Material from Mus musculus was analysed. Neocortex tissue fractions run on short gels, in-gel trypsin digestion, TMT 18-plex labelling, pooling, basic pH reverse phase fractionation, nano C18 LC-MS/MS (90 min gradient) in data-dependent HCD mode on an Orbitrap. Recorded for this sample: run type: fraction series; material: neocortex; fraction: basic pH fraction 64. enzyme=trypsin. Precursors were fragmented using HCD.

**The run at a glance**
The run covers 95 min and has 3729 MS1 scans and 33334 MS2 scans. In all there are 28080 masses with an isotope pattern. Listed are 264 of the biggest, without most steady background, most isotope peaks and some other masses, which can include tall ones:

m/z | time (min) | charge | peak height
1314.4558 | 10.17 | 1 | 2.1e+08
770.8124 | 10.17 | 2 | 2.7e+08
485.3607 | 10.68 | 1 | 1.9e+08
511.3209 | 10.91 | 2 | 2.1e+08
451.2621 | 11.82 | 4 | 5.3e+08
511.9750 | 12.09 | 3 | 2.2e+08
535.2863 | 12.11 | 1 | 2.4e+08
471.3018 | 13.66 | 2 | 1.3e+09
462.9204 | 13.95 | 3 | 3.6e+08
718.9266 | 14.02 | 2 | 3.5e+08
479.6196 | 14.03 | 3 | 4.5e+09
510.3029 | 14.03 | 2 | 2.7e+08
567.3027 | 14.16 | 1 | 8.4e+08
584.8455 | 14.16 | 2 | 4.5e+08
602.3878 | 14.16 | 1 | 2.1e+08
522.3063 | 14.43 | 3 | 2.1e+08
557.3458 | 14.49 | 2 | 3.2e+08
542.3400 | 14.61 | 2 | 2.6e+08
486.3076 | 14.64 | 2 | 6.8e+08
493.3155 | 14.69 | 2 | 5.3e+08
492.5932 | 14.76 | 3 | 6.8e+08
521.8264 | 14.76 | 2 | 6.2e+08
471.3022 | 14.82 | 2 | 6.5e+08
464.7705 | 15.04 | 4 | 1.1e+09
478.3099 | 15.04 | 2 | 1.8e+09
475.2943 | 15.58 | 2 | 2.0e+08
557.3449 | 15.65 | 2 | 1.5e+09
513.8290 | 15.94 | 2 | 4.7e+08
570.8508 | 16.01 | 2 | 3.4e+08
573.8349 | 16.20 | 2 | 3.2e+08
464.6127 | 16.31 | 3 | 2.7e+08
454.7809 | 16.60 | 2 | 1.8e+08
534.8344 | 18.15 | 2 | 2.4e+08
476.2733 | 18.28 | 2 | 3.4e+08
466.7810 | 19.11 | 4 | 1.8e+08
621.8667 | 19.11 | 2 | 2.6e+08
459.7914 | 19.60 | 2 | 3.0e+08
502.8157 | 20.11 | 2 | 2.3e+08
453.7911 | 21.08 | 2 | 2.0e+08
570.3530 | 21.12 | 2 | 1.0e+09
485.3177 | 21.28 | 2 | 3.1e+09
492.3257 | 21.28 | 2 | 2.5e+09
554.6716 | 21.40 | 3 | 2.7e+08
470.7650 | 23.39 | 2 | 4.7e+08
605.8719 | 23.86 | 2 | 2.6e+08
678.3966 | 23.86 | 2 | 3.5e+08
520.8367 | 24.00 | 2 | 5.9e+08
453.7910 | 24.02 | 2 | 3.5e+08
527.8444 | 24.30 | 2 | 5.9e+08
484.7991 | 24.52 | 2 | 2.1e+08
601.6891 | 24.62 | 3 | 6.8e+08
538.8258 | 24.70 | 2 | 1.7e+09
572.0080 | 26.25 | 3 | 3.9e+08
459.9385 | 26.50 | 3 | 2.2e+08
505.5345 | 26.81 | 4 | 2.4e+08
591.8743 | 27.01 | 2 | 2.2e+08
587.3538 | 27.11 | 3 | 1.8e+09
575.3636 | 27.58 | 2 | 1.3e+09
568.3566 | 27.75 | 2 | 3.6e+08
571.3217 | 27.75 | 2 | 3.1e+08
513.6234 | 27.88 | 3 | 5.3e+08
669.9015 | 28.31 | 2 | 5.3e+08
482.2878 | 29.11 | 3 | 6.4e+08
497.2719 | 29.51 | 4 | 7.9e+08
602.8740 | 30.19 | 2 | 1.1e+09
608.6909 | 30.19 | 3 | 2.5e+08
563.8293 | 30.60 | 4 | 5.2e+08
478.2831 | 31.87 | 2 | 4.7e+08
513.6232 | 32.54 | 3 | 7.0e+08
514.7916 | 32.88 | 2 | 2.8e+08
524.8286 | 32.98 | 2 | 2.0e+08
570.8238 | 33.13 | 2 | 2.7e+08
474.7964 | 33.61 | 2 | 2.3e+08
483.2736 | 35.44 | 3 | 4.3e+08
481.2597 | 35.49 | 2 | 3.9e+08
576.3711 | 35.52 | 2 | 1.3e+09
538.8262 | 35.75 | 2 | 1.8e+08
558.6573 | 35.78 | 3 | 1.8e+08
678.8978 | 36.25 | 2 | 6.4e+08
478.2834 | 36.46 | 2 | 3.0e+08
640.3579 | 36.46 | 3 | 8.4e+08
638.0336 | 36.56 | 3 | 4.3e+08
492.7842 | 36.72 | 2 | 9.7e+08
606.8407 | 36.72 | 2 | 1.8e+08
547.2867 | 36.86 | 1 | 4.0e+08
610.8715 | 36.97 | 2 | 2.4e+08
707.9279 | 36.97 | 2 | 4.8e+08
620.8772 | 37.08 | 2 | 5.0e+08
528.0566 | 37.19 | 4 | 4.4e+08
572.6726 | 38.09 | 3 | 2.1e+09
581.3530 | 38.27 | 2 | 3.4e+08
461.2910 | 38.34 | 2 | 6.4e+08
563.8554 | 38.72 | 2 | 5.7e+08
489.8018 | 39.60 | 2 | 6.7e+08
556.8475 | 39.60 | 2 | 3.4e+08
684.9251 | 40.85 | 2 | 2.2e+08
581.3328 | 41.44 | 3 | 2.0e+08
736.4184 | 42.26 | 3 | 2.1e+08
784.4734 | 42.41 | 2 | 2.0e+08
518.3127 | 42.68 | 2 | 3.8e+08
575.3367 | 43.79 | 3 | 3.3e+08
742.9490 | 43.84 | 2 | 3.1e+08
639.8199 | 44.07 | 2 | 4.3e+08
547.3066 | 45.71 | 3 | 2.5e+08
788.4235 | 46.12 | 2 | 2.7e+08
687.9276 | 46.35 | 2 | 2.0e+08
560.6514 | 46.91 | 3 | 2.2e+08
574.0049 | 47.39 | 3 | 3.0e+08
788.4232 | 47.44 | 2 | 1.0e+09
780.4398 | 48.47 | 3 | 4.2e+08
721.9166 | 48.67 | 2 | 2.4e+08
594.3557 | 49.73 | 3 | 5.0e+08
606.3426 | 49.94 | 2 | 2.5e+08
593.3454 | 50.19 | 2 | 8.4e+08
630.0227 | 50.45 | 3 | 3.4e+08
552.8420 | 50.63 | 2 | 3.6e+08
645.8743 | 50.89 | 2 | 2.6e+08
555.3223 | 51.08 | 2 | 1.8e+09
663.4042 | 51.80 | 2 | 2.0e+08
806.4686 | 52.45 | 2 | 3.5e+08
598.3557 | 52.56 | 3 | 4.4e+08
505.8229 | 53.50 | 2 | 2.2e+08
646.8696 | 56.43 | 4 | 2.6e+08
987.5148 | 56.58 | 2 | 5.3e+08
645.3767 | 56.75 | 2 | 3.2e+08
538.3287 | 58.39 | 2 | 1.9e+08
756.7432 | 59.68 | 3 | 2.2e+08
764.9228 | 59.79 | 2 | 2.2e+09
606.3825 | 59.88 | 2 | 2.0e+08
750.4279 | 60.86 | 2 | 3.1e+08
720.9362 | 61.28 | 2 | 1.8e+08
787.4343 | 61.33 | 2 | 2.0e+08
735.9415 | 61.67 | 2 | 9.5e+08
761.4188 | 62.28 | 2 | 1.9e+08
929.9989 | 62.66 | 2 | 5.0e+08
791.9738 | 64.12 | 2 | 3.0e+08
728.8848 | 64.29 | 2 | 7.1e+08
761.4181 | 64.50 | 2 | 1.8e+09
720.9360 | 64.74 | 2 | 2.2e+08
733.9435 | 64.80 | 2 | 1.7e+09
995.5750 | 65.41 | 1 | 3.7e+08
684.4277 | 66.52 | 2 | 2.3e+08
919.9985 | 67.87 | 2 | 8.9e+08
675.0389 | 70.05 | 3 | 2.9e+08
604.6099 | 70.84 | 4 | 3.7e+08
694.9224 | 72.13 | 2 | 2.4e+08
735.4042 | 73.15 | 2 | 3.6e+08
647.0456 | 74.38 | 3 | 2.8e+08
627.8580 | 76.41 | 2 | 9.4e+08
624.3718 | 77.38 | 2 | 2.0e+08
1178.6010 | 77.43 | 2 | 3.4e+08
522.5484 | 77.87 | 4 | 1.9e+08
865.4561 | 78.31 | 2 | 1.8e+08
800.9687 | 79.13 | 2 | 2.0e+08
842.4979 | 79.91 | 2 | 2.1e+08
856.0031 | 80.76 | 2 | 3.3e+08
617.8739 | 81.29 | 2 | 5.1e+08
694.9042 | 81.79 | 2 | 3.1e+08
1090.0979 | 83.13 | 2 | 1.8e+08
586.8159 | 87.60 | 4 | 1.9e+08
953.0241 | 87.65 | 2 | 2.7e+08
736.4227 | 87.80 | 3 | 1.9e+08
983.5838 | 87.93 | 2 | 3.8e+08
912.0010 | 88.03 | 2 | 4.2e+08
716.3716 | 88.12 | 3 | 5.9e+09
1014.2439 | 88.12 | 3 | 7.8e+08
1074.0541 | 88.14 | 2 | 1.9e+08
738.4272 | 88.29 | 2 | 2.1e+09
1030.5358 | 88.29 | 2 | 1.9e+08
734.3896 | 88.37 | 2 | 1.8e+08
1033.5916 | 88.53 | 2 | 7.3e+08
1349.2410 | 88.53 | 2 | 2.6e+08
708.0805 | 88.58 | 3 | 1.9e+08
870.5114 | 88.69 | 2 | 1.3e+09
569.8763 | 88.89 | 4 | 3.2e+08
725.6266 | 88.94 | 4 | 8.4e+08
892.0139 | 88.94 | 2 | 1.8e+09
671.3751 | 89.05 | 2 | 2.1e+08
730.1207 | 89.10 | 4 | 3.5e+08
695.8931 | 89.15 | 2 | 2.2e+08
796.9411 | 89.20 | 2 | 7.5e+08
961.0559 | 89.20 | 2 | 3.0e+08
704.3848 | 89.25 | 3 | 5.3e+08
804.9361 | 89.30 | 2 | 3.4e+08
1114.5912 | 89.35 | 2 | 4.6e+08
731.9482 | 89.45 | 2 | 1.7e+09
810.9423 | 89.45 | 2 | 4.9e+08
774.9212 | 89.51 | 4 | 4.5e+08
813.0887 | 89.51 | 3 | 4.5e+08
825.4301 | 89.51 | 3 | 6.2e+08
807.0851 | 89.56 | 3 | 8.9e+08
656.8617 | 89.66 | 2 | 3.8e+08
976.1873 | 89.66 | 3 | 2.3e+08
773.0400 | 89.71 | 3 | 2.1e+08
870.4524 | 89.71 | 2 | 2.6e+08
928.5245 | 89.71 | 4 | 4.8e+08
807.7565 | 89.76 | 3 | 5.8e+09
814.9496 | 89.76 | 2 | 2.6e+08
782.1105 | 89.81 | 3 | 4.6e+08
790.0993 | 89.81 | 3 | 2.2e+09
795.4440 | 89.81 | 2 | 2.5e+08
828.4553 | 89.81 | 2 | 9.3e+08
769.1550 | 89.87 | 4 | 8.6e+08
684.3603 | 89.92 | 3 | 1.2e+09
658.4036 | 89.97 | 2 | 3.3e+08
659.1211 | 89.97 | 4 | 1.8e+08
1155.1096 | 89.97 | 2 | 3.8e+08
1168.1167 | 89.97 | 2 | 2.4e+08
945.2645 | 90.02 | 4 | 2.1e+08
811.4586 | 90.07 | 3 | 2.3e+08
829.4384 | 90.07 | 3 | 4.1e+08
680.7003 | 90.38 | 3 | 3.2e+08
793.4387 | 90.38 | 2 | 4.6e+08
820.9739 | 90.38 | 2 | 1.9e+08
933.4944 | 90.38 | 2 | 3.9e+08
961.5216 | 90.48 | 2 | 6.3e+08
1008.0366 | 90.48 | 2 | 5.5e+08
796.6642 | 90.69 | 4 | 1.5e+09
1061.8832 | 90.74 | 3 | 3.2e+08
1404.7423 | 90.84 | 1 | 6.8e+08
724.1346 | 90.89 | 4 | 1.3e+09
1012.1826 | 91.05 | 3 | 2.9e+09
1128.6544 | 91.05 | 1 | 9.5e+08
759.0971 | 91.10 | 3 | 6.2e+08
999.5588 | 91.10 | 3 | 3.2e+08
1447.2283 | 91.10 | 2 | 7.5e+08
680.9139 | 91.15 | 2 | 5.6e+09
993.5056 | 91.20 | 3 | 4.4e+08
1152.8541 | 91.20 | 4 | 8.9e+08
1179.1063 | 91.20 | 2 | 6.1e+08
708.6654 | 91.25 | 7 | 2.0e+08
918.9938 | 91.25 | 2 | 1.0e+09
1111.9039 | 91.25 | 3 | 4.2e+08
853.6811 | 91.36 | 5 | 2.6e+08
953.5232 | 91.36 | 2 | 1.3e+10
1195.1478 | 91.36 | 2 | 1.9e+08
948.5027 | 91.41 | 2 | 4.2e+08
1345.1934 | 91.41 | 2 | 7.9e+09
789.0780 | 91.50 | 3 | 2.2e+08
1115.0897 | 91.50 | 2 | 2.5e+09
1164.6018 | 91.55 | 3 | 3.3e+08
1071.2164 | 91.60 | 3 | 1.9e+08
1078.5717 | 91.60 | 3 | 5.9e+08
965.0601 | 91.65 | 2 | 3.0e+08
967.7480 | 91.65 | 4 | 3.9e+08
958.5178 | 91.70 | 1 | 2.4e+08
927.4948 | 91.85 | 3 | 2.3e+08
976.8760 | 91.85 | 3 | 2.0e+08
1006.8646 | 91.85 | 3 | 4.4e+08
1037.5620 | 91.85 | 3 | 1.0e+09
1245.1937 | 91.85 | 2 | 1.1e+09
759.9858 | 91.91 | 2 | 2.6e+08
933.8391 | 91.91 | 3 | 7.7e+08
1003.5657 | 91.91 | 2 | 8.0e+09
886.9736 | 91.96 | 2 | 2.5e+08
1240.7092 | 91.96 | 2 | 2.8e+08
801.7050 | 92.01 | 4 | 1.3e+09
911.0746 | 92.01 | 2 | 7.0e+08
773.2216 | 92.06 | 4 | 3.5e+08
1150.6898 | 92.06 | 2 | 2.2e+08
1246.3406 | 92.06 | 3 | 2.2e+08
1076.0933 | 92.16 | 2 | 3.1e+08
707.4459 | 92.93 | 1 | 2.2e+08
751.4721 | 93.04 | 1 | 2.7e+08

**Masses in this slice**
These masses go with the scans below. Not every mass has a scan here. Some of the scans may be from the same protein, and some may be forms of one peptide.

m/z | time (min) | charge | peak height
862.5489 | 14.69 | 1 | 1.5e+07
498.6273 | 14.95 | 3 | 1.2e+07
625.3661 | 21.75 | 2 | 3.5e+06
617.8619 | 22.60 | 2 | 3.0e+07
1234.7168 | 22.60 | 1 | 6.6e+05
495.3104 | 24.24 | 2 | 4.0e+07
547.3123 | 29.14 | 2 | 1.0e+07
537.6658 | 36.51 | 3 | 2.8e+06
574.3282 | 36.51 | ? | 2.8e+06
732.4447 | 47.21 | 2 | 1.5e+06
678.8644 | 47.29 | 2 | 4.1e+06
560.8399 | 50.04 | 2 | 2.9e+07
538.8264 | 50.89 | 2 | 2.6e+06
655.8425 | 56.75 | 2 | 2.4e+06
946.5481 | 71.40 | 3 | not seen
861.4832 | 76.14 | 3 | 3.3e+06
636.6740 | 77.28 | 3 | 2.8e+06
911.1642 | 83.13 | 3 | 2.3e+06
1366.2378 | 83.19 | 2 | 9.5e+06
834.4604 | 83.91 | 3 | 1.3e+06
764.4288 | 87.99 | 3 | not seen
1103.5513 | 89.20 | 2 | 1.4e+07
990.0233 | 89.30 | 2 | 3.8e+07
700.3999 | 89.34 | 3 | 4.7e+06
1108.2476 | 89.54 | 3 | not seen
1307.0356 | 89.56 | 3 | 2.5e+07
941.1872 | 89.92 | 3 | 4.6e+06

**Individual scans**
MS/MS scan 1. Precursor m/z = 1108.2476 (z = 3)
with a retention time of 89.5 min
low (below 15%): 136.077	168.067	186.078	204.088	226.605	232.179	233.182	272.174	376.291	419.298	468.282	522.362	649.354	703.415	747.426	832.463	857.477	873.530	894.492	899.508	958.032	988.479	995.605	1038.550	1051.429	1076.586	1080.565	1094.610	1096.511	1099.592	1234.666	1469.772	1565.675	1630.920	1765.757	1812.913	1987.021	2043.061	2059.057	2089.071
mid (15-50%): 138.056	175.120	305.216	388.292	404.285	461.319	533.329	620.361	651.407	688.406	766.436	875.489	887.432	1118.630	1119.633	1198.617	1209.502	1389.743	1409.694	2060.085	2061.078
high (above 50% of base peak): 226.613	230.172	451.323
Best hit: (tmtpro)-VESPGTYQQDPWAMTDEEK(tmtpro)AK(tmtpro)
Certainty: high
Protein: AH receptor-interacting protein (Aip, O08915)
Peak labels: {"451.323": "y1", "522.362": "y2", "1630.920": "y9", "404.285": "b1", "533.329": "b2", "620.361": "b3", "875.489": "b6", "1038.550": "b7", "1409.694": "b10", "857.477": "b6-H2O", "376.291": "a1", "136.077": "imm Y", "305.216": "intact tag"}

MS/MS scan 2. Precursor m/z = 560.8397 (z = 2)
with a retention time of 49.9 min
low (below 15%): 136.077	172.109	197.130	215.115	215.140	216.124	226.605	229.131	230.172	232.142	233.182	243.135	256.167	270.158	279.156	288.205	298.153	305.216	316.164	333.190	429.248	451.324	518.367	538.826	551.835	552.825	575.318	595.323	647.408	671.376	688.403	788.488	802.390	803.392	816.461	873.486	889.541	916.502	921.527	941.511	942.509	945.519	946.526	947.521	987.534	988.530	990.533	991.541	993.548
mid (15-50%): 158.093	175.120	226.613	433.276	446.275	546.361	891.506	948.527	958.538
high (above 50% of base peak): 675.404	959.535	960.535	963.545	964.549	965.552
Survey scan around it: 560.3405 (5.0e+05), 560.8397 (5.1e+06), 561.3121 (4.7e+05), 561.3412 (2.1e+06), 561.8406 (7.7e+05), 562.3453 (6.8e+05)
Best hit: (tmtpro)-QLEITGR
Certainty: very high
Protein: Syntaxin-1A (Stx1a, O35526) (or a close relative)
Peak labels: {"175.120": "y1", "232.142": "y2", "333.190": "y3", "446.275": "y4", "575.318": "y5", "688.403": "y6", "433.276": "b1", "546.361": "b2", "675.404": "b3", "788.488": "b4", "889.541": "b5", "158.093": "y1-NH3", "215.115": "y2-NH3", "316.164": "y3-NH3", "429.248": "y4-NH3", "279.156": "y5-H2O++", "671.376": "y6-NH3", "518.367": "a2", "647.408": "a3", "551.835": "p-H2O++", "305.216": "intact tag"}

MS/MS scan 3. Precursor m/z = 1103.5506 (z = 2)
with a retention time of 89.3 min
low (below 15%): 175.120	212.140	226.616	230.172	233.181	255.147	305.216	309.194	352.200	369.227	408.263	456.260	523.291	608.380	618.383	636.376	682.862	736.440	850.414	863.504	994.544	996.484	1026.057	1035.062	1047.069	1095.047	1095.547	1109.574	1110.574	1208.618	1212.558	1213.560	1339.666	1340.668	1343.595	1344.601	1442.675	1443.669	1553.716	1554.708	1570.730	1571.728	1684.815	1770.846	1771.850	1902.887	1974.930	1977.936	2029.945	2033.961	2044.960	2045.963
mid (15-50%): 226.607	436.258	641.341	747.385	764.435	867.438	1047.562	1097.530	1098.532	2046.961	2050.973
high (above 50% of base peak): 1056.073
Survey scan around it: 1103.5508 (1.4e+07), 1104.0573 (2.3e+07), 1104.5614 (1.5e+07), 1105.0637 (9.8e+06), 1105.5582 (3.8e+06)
Best hit: (tmtpro)-MSLQVMDTEPEGQSPPR
Certainty: very high
Protein: Phospholipid phosphatase-related protein type 4 (Plppr4, Q7TME0)
Peak labels: {"175.120": "y1", "369.227": "y3", "456.260": "y4", "641.341": "y6", "867.438": "y8", "996.484": "y9", "1097.530": "y10", "1212.558": "y11", "1343.595": "y12", "1442.675": "y13", "1570.730": "y14", "1770.846": "y16", "436.258": "b1", "523.291": "b2", "636.376": "b3", "764.435": "b4", "863.504": "b5", "994.544": "b6", "1109.574": "b7", "1339.666": "b9", "255.147": "y2-NH3", "352.200": "y3-NH3", "850.414": "y8-NH3", "408.263": "a1", "608.380": "a3", "736.440": "a4", "1095.047": "p-NH3++", "305.216": "intact tag", "1095.547": "p-NH3++ M+1", "1098.532": "y10 M+1", "1110.574": "b7 M+1", "1213.560": "y11 M+1", "1340.668": "b9 M+1"}

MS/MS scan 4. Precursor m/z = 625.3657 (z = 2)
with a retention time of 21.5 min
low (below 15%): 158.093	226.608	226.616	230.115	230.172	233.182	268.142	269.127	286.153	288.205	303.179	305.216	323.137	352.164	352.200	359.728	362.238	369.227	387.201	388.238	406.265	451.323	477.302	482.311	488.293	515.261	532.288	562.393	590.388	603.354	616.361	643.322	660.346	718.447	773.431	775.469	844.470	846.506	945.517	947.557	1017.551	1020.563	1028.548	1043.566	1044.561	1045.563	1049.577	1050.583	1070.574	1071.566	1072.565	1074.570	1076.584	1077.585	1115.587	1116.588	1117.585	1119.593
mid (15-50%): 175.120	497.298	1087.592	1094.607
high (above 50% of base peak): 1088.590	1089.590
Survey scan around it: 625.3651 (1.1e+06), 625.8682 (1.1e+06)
Best hit: (tmtpro)-TALQGATQR
Certainty: very high
Protein: RasGEF domain family, member 1A (Rasgef1a, A0A0N4SVR5)
Peak labels: {"175.120": "y1", "303.179": "y2", "532.288": "y5", "660.346": "y6", "773.431": "y7", "844.470": "y8", "406.265": "b1", "477.302": "b2", "590.388": "b3", "718.447": "b4", "775.469": "b5", "846.506": "b6", "947.557": "b7", "158.093": "y1-NH3", "286.153": "y2-NH3", "387.201": "y3-NH3", "515.261": "y5-NH3", "643.322": "y6-NH3", "562.393": "a3", "616.361": "p-H2O++", "230.115": "internal GAT", "305.216": "intact tag"}

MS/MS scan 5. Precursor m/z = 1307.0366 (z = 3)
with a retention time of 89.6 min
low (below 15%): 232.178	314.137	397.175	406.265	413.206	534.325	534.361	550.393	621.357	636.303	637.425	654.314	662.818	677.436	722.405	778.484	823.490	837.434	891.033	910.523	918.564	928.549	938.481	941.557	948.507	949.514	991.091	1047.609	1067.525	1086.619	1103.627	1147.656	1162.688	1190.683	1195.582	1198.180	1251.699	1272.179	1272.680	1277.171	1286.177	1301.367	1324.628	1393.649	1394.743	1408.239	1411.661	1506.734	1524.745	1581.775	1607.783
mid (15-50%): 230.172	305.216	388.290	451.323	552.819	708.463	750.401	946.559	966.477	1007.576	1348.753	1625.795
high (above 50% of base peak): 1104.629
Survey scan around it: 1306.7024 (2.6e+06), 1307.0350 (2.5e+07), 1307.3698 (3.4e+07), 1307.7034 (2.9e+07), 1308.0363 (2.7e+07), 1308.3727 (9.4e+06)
Best hit: (tmtpro)-TQSESETQESLTPSEVTK(tmtpro)PFPPSDASVK(tmtpro)
Certainty: very high
Protein: Ankyrin-2 (Ank2, Q8C8R3)
Peak labels: {"451.323": "y1", "550.393": "y2", "637.425": "y3", "708.463": "y4", "823.490": "y5", "910.523": "y6", "1007.576": "y7", "1104.629": "y8", "552.819": "y8++", "1251.699": "y9", "1348.753": "y10", "891.033": "y11++", "941.557": "y12++", "991.091": "y13++", "1147.656": "y16++", "1198.180": "y17++", "406.265": "b1", "534.325": "b2", "621.357": "b3", "750.401": "b4", "837.434": "b5", "966.477": "b6", "1067.525": "b7", "1195.582": "b8", "1324.628": "b9", "1411.661": "b10", "1524.745": "b11", "1625.795": "b12", "1286.177": "b18++", "1408.239": "b20++", "1086.619": "y8-H2O", "1393.649": "b10-H2O", "1506.734": "b11-H2O", "1607.783": "b12-H2O", "1277.171": "b18-H2O++", "722.405": "a4", "938.481": "a6", "1301.367": "p-NH3+++", "314.137": "internal PSE", "397.175": "internal PPSD", "413.206": "internal PSEV", "534.361": "internal TK(tmtpro)", "677.436": "internal K(tmtpro)PF", "778.484": "internal TK(tmtpro)PF", "946.559": "internal PSEVTK(tmtpro)", "305.216": "intact tag"}

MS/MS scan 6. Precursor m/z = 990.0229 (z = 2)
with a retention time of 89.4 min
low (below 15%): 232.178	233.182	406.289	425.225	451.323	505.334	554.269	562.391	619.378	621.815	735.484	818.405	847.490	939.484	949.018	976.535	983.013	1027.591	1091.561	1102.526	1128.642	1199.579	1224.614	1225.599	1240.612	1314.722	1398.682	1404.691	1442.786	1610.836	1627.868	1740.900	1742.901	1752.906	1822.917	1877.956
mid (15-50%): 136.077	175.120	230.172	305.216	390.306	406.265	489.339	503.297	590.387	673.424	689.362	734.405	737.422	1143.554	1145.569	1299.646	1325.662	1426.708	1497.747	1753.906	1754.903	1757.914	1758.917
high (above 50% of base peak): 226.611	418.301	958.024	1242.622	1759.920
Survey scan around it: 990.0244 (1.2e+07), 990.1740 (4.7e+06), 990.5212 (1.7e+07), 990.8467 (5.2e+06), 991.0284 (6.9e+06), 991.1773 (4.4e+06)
Best hit: (tmtpro)-LATM(ox)PPMVEGEGLASR
Certainty: very high
Protein: Ankyrin-2 (Ank2, Q8C8R3)
Peak labels: {"175.120": "y1", "503.297": "y5", "689.362": "y7", "818.405": "y8", "1145.569": "y11", "1242.622": "y12", "621.815": "y12++", "418.301": "b1", "489.339": "b2", "590.387": "b3", "737.422": "b4", "1224.614": "y12-H2O", "1225.599": "y12-NH3", "1325.662": "y13-CH4SO", "1426.708": "y14-CH4SO", "1497.747": "y15-CH4SO", "673.424": "b4-CH4SO", "390.306": "a1", "562.391": "a3", "958.024": "p-CH4SO++", "425.225": "internal PPMV", "554.269": "internal PPMVE", "305.216": "intact tag"}

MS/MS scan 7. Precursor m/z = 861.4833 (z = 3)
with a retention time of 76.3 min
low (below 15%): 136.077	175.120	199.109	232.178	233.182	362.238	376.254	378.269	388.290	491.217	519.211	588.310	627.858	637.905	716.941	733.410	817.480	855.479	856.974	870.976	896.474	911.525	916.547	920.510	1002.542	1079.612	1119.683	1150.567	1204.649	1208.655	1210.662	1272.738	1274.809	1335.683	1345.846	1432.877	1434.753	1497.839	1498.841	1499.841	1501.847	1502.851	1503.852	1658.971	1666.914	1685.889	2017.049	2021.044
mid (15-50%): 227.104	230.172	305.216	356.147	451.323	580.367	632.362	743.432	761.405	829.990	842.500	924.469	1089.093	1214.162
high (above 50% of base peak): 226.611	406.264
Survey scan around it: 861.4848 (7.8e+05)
Best hit: (tmtpro)-TPEEYPESAK(tmtpro)VYEK(tmtpro)
Certainty: very high
Protein: N(G),N(G)-dimethylarginine dimethylaminohydrolase 1 (Ddah1, Q9CWS0)
Peak labels: {"451.323": "y1", "580.367": "y2", "743.432": "y3", "842.500": "y4", "1274.809": "y5", "637.905": "y5++", "1345.846": "y6", "1432.877": "y7", "716.941": "y7++", "1658.971": "y9", "829.990": "y9++", "911.525": "y10++", "1089.093": "y13++", "406.264": "b1", "632.362": "b3", "761.405": "b4", "924.469": "b5", "1150.567": "b7", "870.976": "b10++", "920.510": "b11++", "378.269": "a1", "733.410": "a4", "896.474": "a5", "855.479": "p-H2O+++", "199.109": "internal PE-CO", "227.104": "internal PE", "356.147": "internal PEE", "519.211": "internal PEEY", "817.480": "internal PESAK(tmtpro)", "916.547": "internal PESAK(tmtpro)V", "136.077": "imm Y", "305.216": "intact tag"}

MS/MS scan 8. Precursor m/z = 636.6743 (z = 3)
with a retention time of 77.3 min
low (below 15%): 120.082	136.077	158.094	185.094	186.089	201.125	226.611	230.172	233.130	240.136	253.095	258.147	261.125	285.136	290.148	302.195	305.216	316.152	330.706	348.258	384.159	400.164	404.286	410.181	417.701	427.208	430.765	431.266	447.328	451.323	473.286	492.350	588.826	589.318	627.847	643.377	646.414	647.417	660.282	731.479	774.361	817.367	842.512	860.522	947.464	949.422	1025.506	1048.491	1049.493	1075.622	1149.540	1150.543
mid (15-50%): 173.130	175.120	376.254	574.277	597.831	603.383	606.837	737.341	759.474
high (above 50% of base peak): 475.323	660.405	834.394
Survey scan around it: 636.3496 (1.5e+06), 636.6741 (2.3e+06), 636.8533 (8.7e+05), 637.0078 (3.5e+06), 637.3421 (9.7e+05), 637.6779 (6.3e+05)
Best hit: (tmtpro)-AVQGVTVDPYFHDR
Certainty: very high
Protein: GATOR2 complex protein MIOS (Mios, Q8VE19)
Peak labels: {"175.120": "y1", "290.148": "y2", "427.208": "y3", "574.277": "y4", "737.341": "y5", "834.394": "y6", "417.701": "y6++", "949.422": "y7", "1048.491": "y8", "1149.540": "y9", "376.254": "b1", "475.323": "b2", "603.383": "b3", "660.405": "b4", "759.474": "b5", "860.522": "b6", "158.094": "y1-NH3", "410.181": "y3-NH3", "817.367": "y6-NH3", "643.377": "b4-NH3", "842.512": "b6-H2O", "348.258": "a1", "447.328": "a2", "731.479": "a5", "173.130": "internal VT-CO", "186.089": "internal QG", "201.125": "internal VT", "233.130": "internal PY-CO", "240.136": "internal GVT-H2O", "253.095": "internal HD", "258.147": "internal GVT", "261.125": "internal PY", "285.136": "internal FH", "316.152": "internal TVD", "400.164": "internal FHD", "660.282": "internal PYFHD", "120.082": "imm F", "136.077": "imm Y", "305.216": "intact tag", "1150.543": "y9 M+1"}

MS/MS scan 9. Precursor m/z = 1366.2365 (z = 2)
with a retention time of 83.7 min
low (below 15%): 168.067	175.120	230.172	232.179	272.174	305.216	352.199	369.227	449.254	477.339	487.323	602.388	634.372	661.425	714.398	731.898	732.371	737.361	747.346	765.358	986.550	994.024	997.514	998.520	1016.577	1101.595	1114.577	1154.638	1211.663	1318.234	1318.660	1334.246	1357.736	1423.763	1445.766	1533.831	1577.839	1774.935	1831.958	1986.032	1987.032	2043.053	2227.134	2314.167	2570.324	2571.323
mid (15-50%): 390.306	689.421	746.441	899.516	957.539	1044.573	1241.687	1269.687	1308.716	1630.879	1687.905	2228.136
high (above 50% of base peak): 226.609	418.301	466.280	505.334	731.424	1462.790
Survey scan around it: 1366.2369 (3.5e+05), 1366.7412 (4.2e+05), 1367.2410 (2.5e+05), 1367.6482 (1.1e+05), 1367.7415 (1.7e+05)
Best hit: (tmtpro)-ISPSGPGGSGPAPGPGPASPAPPAPPPR
Certainty: very high
Protein: SH3 and multiple ankyrin repeat domains protein 3 (Shank3, Q4ACU6)
Peak labels: {"175.120": "y1", "272.174": "y2", "369.227": "y3", "466.280": "y4", "634.372": "y6", "731.424": "y7", "899.516": "y9", "986.550": "y10", "1154.638": "y12", "1211.663": "y13", "1308.716": "y14", "1462.790": "y16", "731.898": "y16++", "1533.831": "y17", "1630.879": "y18", "1687.905": "y19", "1774.935": "y20", "1831.958": "y21", "1986.032": "y23", "2043.053": "y24", "2227.134": "y26", "2314.167": "y27", "418.301": "b1", "505.334": "b2", "602.388": "b3", "689.421": "b4", "746.441": "b5", "957.539": "b8", "1044.573": "b9", "1101.595": "b10", "1269.687": "b12", "1423.763": "b14", "1577.839": "b16", "352.199": "y3-NH3", "449.254": "y4-NH3", "714.398": "y7-NH3", "1445.766": "y16-NH3", "487.323": "b2-H2O", "390.306": "a1", "477.339": "a2", "661.425": "a4", "1016.577": "a9", "1241.687": "a12", "305.216": "intact tag", "1987.032": "y23 M+1", "2228.136": "y26 M+1"}

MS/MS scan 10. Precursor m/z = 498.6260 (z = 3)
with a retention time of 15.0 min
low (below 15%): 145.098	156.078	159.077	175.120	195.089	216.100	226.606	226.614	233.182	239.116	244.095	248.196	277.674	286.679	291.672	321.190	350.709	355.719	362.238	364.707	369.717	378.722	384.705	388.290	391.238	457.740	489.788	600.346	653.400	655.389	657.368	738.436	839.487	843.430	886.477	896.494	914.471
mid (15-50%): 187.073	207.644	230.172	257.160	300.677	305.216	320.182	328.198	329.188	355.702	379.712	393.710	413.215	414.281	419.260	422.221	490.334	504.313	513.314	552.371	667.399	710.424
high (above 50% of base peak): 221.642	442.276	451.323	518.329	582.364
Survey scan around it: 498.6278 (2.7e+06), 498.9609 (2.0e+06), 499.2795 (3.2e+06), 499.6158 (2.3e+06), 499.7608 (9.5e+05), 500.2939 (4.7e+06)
Best hit: (tmtpro)-GGVHTADTK(tmtpro)
Certainty: very high
Protein: RNA 3'-terminal phosphate cyclase (RtcA, Q9D7H3)
Peak labels: {"451.323": "y1", "552.371": "y2", "667.399": "y3", "738.436": "y4", "839.487": "y5", "362.238": "b1", "419.260": "b2", "518.329": "b3", "655.389": "b4", "328.198": "b4++", "378.722": "b5++", "490.334": "a3", "305.216": "intact tag"}
Another precursor seems to contribute: (tmtpro)-HASGEGAMK(tmtpro) (3+), giving b2 513.314, y2 582.364, b3 600.346, y3 653.400, b4 657.368, y4 710.424, b6 843.430, y6 896.494, b7 914.471

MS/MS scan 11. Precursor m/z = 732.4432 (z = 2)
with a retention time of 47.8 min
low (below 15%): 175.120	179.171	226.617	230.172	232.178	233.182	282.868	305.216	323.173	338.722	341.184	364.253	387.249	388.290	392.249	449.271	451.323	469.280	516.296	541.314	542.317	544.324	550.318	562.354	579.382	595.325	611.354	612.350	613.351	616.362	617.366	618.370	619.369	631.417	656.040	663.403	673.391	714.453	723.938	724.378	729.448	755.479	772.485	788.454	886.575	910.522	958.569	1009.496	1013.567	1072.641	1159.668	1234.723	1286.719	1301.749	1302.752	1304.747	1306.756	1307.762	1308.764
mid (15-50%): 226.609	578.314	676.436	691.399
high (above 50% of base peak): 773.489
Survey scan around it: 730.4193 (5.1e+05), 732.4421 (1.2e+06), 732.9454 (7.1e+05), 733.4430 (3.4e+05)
Best hit: (tmtpro)-SGELPPQK(tmtpro)
Certainty: very high
Protein: Protein lin-7 homolog B (Lin7b, O88951)
Peak labels: {"451.323": "y1", "579.382": "y2", "676.436": "y3", "773.489": "y4", "387.249": "y4++", "886.575": "y5", "1072.641": "y7", "392.249": "b1", "449.271": "b2", "578.314": "b3", "691.399": "b4", "788.454": "b5", "1013.567": "b7", "562.354": "y2-NH3", "755.479": "y4-H2O", "673.391": "b4-H2O", "364.253": "a1", "550.318": "a3", "663.403": "a4", "323.173": "internal PPQ", "305.216": "intact tag"}

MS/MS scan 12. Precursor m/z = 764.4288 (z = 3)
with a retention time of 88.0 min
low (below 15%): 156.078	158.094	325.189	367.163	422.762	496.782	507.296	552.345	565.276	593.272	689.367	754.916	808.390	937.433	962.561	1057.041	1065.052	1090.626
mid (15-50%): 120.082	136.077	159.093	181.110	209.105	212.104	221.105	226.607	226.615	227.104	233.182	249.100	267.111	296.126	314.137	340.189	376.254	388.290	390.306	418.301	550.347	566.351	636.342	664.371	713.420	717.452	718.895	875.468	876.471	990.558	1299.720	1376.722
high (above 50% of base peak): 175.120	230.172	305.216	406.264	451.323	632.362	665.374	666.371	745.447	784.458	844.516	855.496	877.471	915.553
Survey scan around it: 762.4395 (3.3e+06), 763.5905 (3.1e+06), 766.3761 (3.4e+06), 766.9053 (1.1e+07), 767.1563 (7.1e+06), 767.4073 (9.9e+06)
Best hit: (tmtpro)-TPEIVAPESAHAAFDK(tmtpro)
Certainty: very high
Protein: Sphingosine-1-phosphate lyase 1 (Sgpl1, Q8R0X7)
Peak labels: {"451.323": "y1", "566.351": "y2", "713.420": "y3", "784.458": "y4", "855.496": "y5", "496.782": "y6++", "1376.722": "y10", "406.264": "b1", "632.362": "b3", "745.447": "b4", "844.516": "b5", "915.553": "b6", "1299.720": "b10", "718.895": "b11++", "717.452": "a4", "296.126": "internal PES-H2O", "314.137": "internal PES", "340.189": "internal PEI", "593.272": "internal PESAHA", "120.082": "imm F", "305.216": "intact tag"}

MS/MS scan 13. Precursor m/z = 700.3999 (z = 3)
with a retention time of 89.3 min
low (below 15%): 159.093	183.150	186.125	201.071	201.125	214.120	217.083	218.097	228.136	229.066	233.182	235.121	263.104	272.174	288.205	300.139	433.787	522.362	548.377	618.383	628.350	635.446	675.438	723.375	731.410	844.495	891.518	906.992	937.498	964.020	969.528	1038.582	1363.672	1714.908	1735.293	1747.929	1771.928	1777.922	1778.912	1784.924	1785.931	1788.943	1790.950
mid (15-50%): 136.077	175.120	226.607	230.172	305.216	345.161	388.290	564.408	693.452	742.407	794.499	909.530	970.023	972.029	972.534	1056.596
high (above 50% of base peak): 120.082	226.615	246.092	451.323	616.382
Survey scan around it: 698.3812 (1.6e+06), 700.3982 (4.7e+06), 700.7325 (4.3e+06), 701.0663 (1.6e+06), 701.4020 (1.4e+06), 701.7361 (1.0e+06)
Best hit: (tmtpro)-K(tmtpro)EMEELDTLNIR
Certainty: high
Protein: DDB1- and CUL4-associated factor 6 (Dcaf6, Q9DC22)
Peak labels: {"175.120": "y1", "288.205": "y2", "616.382": "y5", "731.410": "y6", "844.495": "y7", "433.787": "b2++", "628.350": "b5++", "742.407": "b7++", "305.216": "intact tag"}

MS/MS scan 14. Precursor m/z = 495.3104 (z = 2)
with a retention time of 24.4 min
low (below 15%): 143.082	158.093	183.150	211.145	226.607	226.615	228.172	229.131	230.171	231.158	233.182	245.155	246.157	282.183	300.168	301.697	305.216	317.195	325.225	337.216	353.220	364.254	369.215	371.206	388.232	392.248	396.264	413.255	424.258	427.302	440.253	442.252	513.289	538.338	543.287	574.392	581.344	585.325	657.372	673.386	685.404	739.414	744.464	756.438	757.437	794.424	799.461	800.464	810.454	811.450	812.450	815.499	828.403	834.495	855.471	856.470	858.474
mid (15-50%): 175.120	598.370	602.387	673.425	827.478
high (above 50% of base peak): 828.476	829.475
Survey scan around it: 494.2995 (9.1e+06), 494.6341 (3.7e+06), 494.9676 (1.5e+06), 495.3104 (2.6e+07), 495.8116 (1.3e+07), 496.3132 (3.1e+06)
Best hit: (tmtpro)-SPIAAAR
Certainty: very high
Protein: SH3 and multiple ankyrin repeat domains protein 3 (Shank3, Q4ACU6)
Peak labels: {"175.120": "y1", "246.157": "y2", "317.195": "y3", "388.232": "y4", "598.370": "y6", "392.248": "b1", "602.387": "b3", "673.425": "b4", "744.464": "b5", "815.499": "b6", "158.093": "y1-NH3", "229.131": "y2-NH3", "300.168": "y3-NH3", "371.206": "y4-NH3", "581.344": "y6-NH3", "364.254": "a1", "574.392": "a3", "282.183": "internal PIA", "353.220": "internal PIAA", "424.258": "internal PIAAA", "305.216": "intact tag"}

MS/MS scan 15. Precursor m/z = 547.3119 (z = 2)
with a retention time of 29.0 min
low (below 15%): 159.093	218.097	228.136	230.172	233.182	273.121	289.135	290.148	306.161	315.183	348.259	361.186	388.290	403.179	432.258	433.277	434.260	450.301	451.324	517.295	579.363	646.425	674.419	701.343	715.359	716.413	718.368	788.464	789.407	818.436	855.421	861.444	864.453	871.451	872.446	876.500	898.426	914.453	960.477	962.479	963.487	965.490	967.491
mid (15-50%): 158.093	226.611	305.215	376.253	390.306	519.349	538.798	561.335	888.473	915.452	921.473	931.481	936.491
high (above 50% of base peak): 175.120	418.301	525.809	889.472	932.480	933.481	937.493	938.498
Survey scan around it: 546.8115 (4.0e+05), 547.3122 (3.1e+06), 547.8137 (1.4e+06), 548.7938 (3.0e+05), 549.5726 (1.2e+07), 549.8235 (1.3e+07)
Best hit: (tmtpro)-AGQLNMR
Certainty: very high
Protein: Proton-coupled zinc antiporter SLC30A1 (Slc30a1, Q60738)
Peak labels: {"175.120": "y1", "306.161": "y2", "718.368": "y6", "376.253": "b1", "433.277": "b2", "561.335": "b3", "674.419": "b4", "788.464": "b5", "158.093": "y1-NH3", "289.135": "y2-NH3", "403.179": "y3-NH3", "701.343": "y6-NH3", "348.259": "a1", "646.425": "a4", "538.798": "p-NH3++", "305.215": "intact tag"}

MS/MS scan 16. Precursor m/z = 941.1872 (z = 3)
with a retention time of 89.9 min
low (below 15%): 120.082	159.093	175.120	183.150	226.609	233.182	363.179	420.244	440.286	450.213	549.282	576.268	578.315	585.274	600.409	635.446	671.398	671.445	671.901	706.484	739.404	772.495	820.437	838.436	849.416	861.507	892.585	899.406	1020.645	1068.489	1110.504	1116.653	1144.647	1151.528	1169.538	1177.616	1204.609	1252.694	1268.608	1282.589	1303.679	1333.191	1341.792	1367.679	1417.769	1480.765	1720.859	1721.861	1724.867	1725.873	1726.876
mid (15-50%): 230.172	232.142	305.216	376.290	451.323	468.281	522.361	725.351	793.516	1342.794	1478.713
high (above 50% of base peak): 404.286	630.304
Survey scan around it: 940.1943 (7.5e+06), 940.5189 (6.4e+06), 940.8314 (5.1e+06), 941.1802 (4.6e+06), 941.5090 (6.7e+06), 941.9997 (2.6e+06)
Best hit: (tmtpro)-DSAM(ox)IDDTVVIPSHQVSALAK(tmtpro)
Certainty: very high
Protein: Ankyrin-2 (Ank2, Q8C8R3)
Peak labels: {"451.323": "y1", "522.361": "y2", "635.446": "y3", "706.484": "y4", "793.516": "y5", "892.585": "y6", "1020.645": "y7", "1341.792": "y10", "671.398": "y10++", "420.244": "b1", "578.315": "b3", "725.351": "b4", "838.436": "b5", "1068.489": "b7", "1169.538": "b8", "1268.608": "b9", "1367.679": "b10", "1480.765": "b11", "1151.528": "b8-H2O", "1204.609": "b9-CH4SO", "1303.679": "b10-CH4SO", "1177.616": "b20-NH3++", "450.213": "internal PSHQ", "549.282": "internal PSHQV", "305.216": "intact tag", "671.901": "y10++ M+1", "1342.794": "y10 M+1"}

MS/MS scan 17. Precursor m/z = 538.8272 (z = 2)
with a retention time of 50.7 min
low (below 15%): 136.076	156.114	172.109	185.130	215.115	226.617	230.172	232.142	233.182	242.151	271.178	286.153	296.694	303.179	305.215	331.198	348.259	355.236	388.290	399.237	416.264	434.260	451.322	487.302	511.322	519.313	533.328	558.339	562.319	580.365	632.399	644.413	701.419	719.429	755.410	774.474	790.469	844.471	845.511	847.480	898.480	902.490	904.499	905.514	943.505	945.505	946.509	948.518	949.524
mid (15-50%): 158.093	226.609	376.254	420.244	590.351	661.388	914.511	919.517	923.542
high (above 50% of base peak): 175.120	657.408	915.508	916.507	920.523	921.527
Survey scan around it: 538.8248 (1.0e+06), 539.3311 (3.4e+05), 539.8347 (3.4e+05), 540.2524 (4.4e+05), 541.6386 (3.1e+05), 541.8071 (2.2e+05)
Best hit: (tmtpro)-DVAALAGR
Certainty: very high
Protein: Biogenesis of lysosome-related organelles complex 1 subunit 3 (Bloc1s3, Q5U5M8)
Peak labels: {"175.120": "y1", "232.142": "y2", "303.179": "y3", "416.264": "y4", "487.302": "y5", "558.339": "y6", "657.408": "y7", "420.244": "b1", "519.313": "b2", "590.351": "b3", "661.388": "b4", "774.474": "b5", "845.511": "b6", "158.093": "y1-NH3", "215.115": "y2-NH3", "286.153": "y3-NH3", "399.237": "y4-NH3", "242.151": "internal VAA", "355.236": "internal VAAL", "305.215": "intact tag"}

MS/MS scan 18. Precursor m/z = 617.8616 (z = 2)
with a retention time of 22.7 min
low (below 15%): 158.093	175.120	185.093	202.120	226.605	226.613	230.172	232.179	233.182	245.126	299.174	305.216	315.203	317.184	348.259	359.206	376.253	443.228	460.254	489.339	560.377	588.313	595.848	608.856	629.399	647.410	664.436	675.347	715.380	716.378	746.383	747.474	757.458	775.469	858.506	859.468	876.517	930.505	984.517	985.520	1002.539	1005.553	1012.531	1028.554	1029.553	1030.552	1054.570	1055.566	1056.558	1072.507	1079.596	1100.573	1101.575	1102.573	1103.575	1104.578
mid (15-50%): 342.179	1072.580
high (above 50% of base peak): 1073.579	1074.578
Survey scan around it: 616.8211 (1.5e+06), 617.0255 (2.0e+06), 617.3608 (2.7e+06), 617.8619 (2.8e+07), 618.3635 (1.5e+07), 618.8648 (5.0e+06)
Best hit: (tmtpro)-ALASQTPSR
Certainty: very high
Protein: SH3 and multiple ankyrin repeat domains protein 3 (Shank3, Q4ACU6)
Peak labels: {"175.120": "y1", "359.206": "y3", "460.254": "y4", "588.313": "y5", "675.347": "y6", "746.383": "y7", "859.468": "y8", "376.253": "b1", "489.339": "b2", "560.377": "b3", "647.410": "b4", "775.469": "b5", "876.517": "b6", "158.093": "y1-NH3", "245.126": "y2-NH3", "342.179": "y3-NH3", "443.228": "y4-NH3", "629.399": "b4-H2O", "757.458": "b5-H2O", "858.506": "b6-H2O", "348.259": "a1", "747.474": "a5", "608.856": "p-H2O++", "305.216": "intact tag"}

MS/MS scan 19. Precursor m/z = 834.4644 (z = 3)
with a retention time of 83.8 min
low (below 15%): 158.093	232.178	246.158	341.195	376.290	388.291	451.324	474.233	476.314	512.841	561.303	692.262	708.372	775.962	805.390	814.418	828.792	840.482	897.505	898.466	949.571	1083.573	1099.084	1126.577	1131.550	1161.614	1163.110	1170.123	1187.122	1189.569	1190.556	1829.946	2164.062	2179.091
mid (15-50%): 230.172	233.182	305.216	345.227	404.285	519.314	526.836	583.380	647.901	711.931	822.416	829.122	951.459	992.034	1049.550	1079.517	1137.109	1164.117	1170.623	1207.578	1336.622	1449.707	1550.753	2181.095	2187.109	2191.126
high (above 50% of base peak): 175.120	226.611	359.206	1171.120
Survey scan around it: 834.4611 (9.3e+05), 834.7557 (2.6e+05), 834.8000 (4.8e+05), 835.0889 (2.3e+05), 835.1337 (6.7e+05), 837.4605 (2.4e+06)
Best hit: (tmtpro)-VDK(tmtpro)TLEQQENFSEVAR
Certainty: very high
Protein: Ankyrin-2 (Ank2, Q8C8R3)
Peak labels: {"175.120": "y1", "246.158": "y2", "345.227": "y3", "561.303": "y5", "708.372": "y6", "822.416": "y7", "951.459": "y8", "1079.517": "y9", "1207.578": "y10", "1336.622": "y11", "1449.707": "y12", "1550.753": "y13", "992.034": "y14++", "1049.550": "y15++", "404.285": "b1", "519.314": "b2", "476.314": "b3++", "526.836": "b4++", "583.380": "b5++", "647.901": "b6++", "711.931": "b7++", "775.962": "b8++", "840.482": "b9++", "897.505": "b10++", "158.093": "y1-NH3", "805.390": "y7-NH3", "1189.569": "y10-H2O", "1190.556": "y10-NH3", "376.290": "a1", "828.792": "p-NH3+++", "305.216": "intact tag", "829.122": "p-NH3+++ M+1"}

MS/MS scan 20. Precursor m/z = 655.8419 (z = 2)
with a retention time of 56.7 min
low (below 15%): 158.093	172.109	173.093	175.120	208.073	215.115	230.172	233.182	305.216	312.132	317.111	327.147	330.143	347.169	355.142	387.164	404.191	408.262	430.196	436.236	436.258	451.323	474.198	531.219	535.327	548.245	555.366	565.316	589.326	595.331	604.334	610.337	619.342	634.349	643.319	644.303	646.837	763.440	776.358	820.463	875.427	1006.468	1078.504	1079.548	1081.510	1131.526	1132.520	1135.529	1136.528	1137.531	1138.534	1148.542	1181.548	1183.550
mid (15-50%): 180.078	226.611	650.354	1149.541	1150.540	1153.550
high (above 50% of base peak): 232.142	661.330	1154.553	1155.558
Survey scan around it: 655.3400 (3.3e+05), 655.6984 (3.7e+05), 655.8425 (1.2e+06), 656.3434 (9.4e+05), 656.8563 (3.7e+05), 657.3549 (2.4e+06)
Best hit: (tmtpro)-MVDLGSGDGR
Certainty: very high
Protein: Adenine nucleotide translocase lysine N-methyltransferase (Antkmt, Q501J2)
Peak labels: {"175.120": "y1", "232.142": "y2", "347.169": "y3", "404.191": "y4", "548.245": "y6", "661.330": "y7", "776.358": "y8", "875.427": "y9", "436.258": "b1", "535.327": "b2", "650.354": "b3", "763.440": "b4", "820.463": "b5", "1079.548": "b8", "158.093": "y1-NH3", "215.115": "y2-NH3", "330.143": "y3-NH3", "387.164": "y4-NH3", "474.198": "y5-NH3", "531.219": "y6-NH3", "643.319": "y7-H2O", "644.303": "y7-NH3", "408.262": "a1", "646.837": "p-H2O++", "317.111": "internal GSGD", "305.216": "intact tag"}

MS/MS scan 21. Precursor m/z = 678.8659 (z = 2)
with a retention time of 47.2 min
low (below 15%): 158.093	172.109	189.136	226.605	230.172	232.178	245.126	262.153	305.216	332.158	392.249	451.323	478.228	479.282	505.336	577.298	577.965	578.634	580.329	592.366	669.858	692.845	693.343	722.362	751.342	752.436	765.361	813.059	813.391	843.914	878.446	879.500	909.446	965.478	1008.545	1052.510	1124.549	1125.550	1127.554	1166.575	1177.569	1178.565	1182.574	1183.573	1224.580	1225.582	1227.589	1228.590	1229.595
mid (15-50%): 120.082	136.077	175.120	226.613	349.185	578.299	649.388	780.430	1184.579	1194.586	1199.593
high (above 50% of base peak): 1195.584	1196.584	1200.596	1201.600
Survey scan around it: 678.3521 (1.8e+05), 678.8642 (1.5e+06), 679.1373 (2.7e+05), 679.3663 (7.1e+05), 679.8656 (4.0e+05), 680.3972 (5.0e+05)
Best hit: (tmtpro)-SSLGMVESSR
Certainty: very high
Protein: GATOR2 complex protein MIOS (Mios, Q8VE19)
Peak labels: {"175.120": "y1", "262.153": "y2", "349.185": "y3", "478.228": "y4", "577.298": "y5", "765.361": "y7", "878.446": "y8", "965.478": "y9", "392.249": "b1", "479.282": "b2", "592.366": "b3", "649.388": "b4", "780.430": "b5", "879.500": "b6", "1008.545": "b7", "158.093": "y1-NH3", "245.126": "y2-NH3", "332.158": "y3-NH3", "752.436": "a5", "669.858": "p-H2O++", "305.216": "intact tag"}

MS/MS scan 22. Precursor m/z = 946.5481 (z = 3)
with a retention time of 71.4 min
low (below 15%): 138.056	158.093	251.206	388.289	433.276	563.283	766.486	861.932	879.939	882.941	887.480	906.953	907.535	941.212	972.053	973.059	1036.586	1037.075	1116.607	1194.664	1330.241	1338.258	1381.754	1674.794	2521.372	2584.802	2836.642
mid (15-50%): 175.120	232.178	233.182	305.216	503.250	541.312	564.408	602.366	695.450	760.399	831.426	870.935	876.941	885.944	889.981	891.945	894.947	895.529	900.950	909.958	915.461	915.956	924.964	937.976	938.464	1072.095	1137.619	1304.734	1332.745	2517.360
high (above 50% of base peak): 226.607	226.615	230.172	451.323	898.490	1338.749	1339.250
Best hit: (tmtpro)-QK(tmtpro)EEEEK(tmtpro)EEAMLK(tmtpro)
Certainty: very high
Protein: Isoform 2 of Regulating synaptic membrane exocytosis protein 1 (Rims1, Q99NE5-2) (or a close relative)
Peak labels: {"451.323": "y1", "564.408": "y2", "695.450": "y3", "766.486": "y4", "895.529": "y5", "433.276": "b1", "1381.754": "b6", "907.535": "b7++", "972.053": "b8++", "1036.586": "b9++", "1072.095": "b10++", "1137.619": "b11++", "1194.664": "y12-NH3++", "305.216": "intact tag"}

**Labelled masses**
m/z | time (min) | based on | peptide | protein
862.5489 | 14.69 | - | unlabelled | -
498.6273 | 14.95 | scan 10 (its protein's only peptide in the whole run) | (tmtpro)-GGVHTADTK(tmtpro) | RtcA (rests on one peptide)
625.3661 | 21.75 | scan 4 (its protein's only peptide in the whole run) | (tmtpro)-TALQGATQR | Rasgef1a (rests on one peptide)
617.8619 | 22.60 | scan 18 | (tmtpro)-ALASQTPSR | Shank3
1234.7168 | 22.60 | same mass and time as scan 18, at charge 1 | (tmtpro)-ALASQTPSR | Shank3
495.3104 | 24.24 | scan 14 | (tmtpro)-SPIAAAR | Shank3
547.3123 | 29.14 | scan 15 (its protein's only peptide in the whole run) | (tmtpro)-AGQLNMR | Slc30a1 (rests on one peptide)
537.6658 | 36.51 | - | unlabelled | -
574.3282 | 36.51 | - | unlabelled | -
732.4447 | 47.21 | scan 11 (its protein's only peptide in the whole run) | (tmtpro)-SGELPPQK(tmtpro) | Lin7b (rests on one peptide)
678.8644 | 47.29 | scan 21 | (tmtpro)-SSLGMVESSR | Mios
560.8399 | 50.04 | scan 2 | (tmtpro)-QLEITGR | Stx1a (or a close relative)
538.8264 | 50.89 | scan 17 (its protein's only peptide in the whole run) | (tmtpro)-DVAALAGR | Bloc1s3 (rests on one peptide)
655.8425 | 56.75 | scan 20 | (tmtpro)-MVDLGSGDGR | Antkmt
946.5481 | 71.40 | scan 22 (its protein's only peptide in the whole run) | (tmtpro)-QK(tmtpro)EEEEK(tmtpro)EEAMLK(tmtpro) | Rims1 (or a close relative) (rests on one peptide)
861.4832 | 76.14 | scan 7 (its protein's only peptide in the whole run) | (tmtpro)-TPEEYPESAK(tmtpro)VYEK(tmtpro) | Ddah1 (rests on one peptide)
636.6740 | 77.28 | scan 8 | (tmtpro)-AVQGVTVDPYFHDR | Mios
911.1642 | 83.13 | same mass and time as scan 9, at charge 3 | (tmtpro)-ISPSGPGGSGPAPGPGPASPAPPAPPPR | Shank3
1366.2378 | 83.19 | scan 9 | (tmtpro)-ISPSGPGGSGPAPGPGPASPAPPAPPPR | Shank3
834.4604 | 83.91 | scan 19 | (tmtpro)-VDK(tmtpro)TLEQQENFSEVAR | Ank2
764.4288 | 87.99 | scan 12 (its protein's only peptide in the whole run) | (tmtpro)-TPEIVAPESAHAAFDK(tmtpro) | Sgpl1 (rests on one peptide)
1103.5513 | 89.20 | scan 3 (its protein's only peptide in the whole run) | (tmtpro)-MSLQVMDTEPEGQSPPR | Plppr4 (rests on one peptide)
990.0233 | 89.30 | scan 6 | (tmtpro)-LATM(ox)PPMVEGEGLASR | Ank2
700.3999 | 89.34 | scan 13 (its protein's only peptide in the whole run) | (tmtpro)-K(tmtpro)EMEELDTLNIR | Dcaf6 (rests on one peptide)
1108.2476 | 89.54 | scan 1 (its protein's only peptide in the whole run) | (tmtpro)-VESPGTYQQDPWAMTDEEK(tmtpro)AK(tmtpro) | Aip (rests on one peptide)
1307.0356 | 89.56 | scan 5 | (tmtpro)-TQSESETQESLTPSEVTK(tmtpro)PFPPSDASVK(tmtpro) | Ank2
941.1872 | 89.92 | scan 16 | (tmtpro)-DSAM(ox)IDDTVVIPSHQVSALAK(tmtpro) | Ank2

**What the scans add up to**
- Scans 5, 6, 16 and 19: 4 peptides of Ankyrin-2 (Ank2, Q8C8R3). These scans cover residues 918-938, 1014-1029, 1321-1336 and 2322-2349 of its 3898 residues.
- Scans 8 and 21: 2 peptides of GATOR2 complex protein MIOS (Mios, Q8VE19). These scans cover residues 226-239 and 462-471 of its 875 residues.
- Scans 9, 14 and 18: 3 peptides of SH3 and multiple ankyrin repeat domains protein 3 (Shank3, Q4ACU6). These scans cover residues 433-460, 1119-1127 and 1529-1535 of its 1730 residues.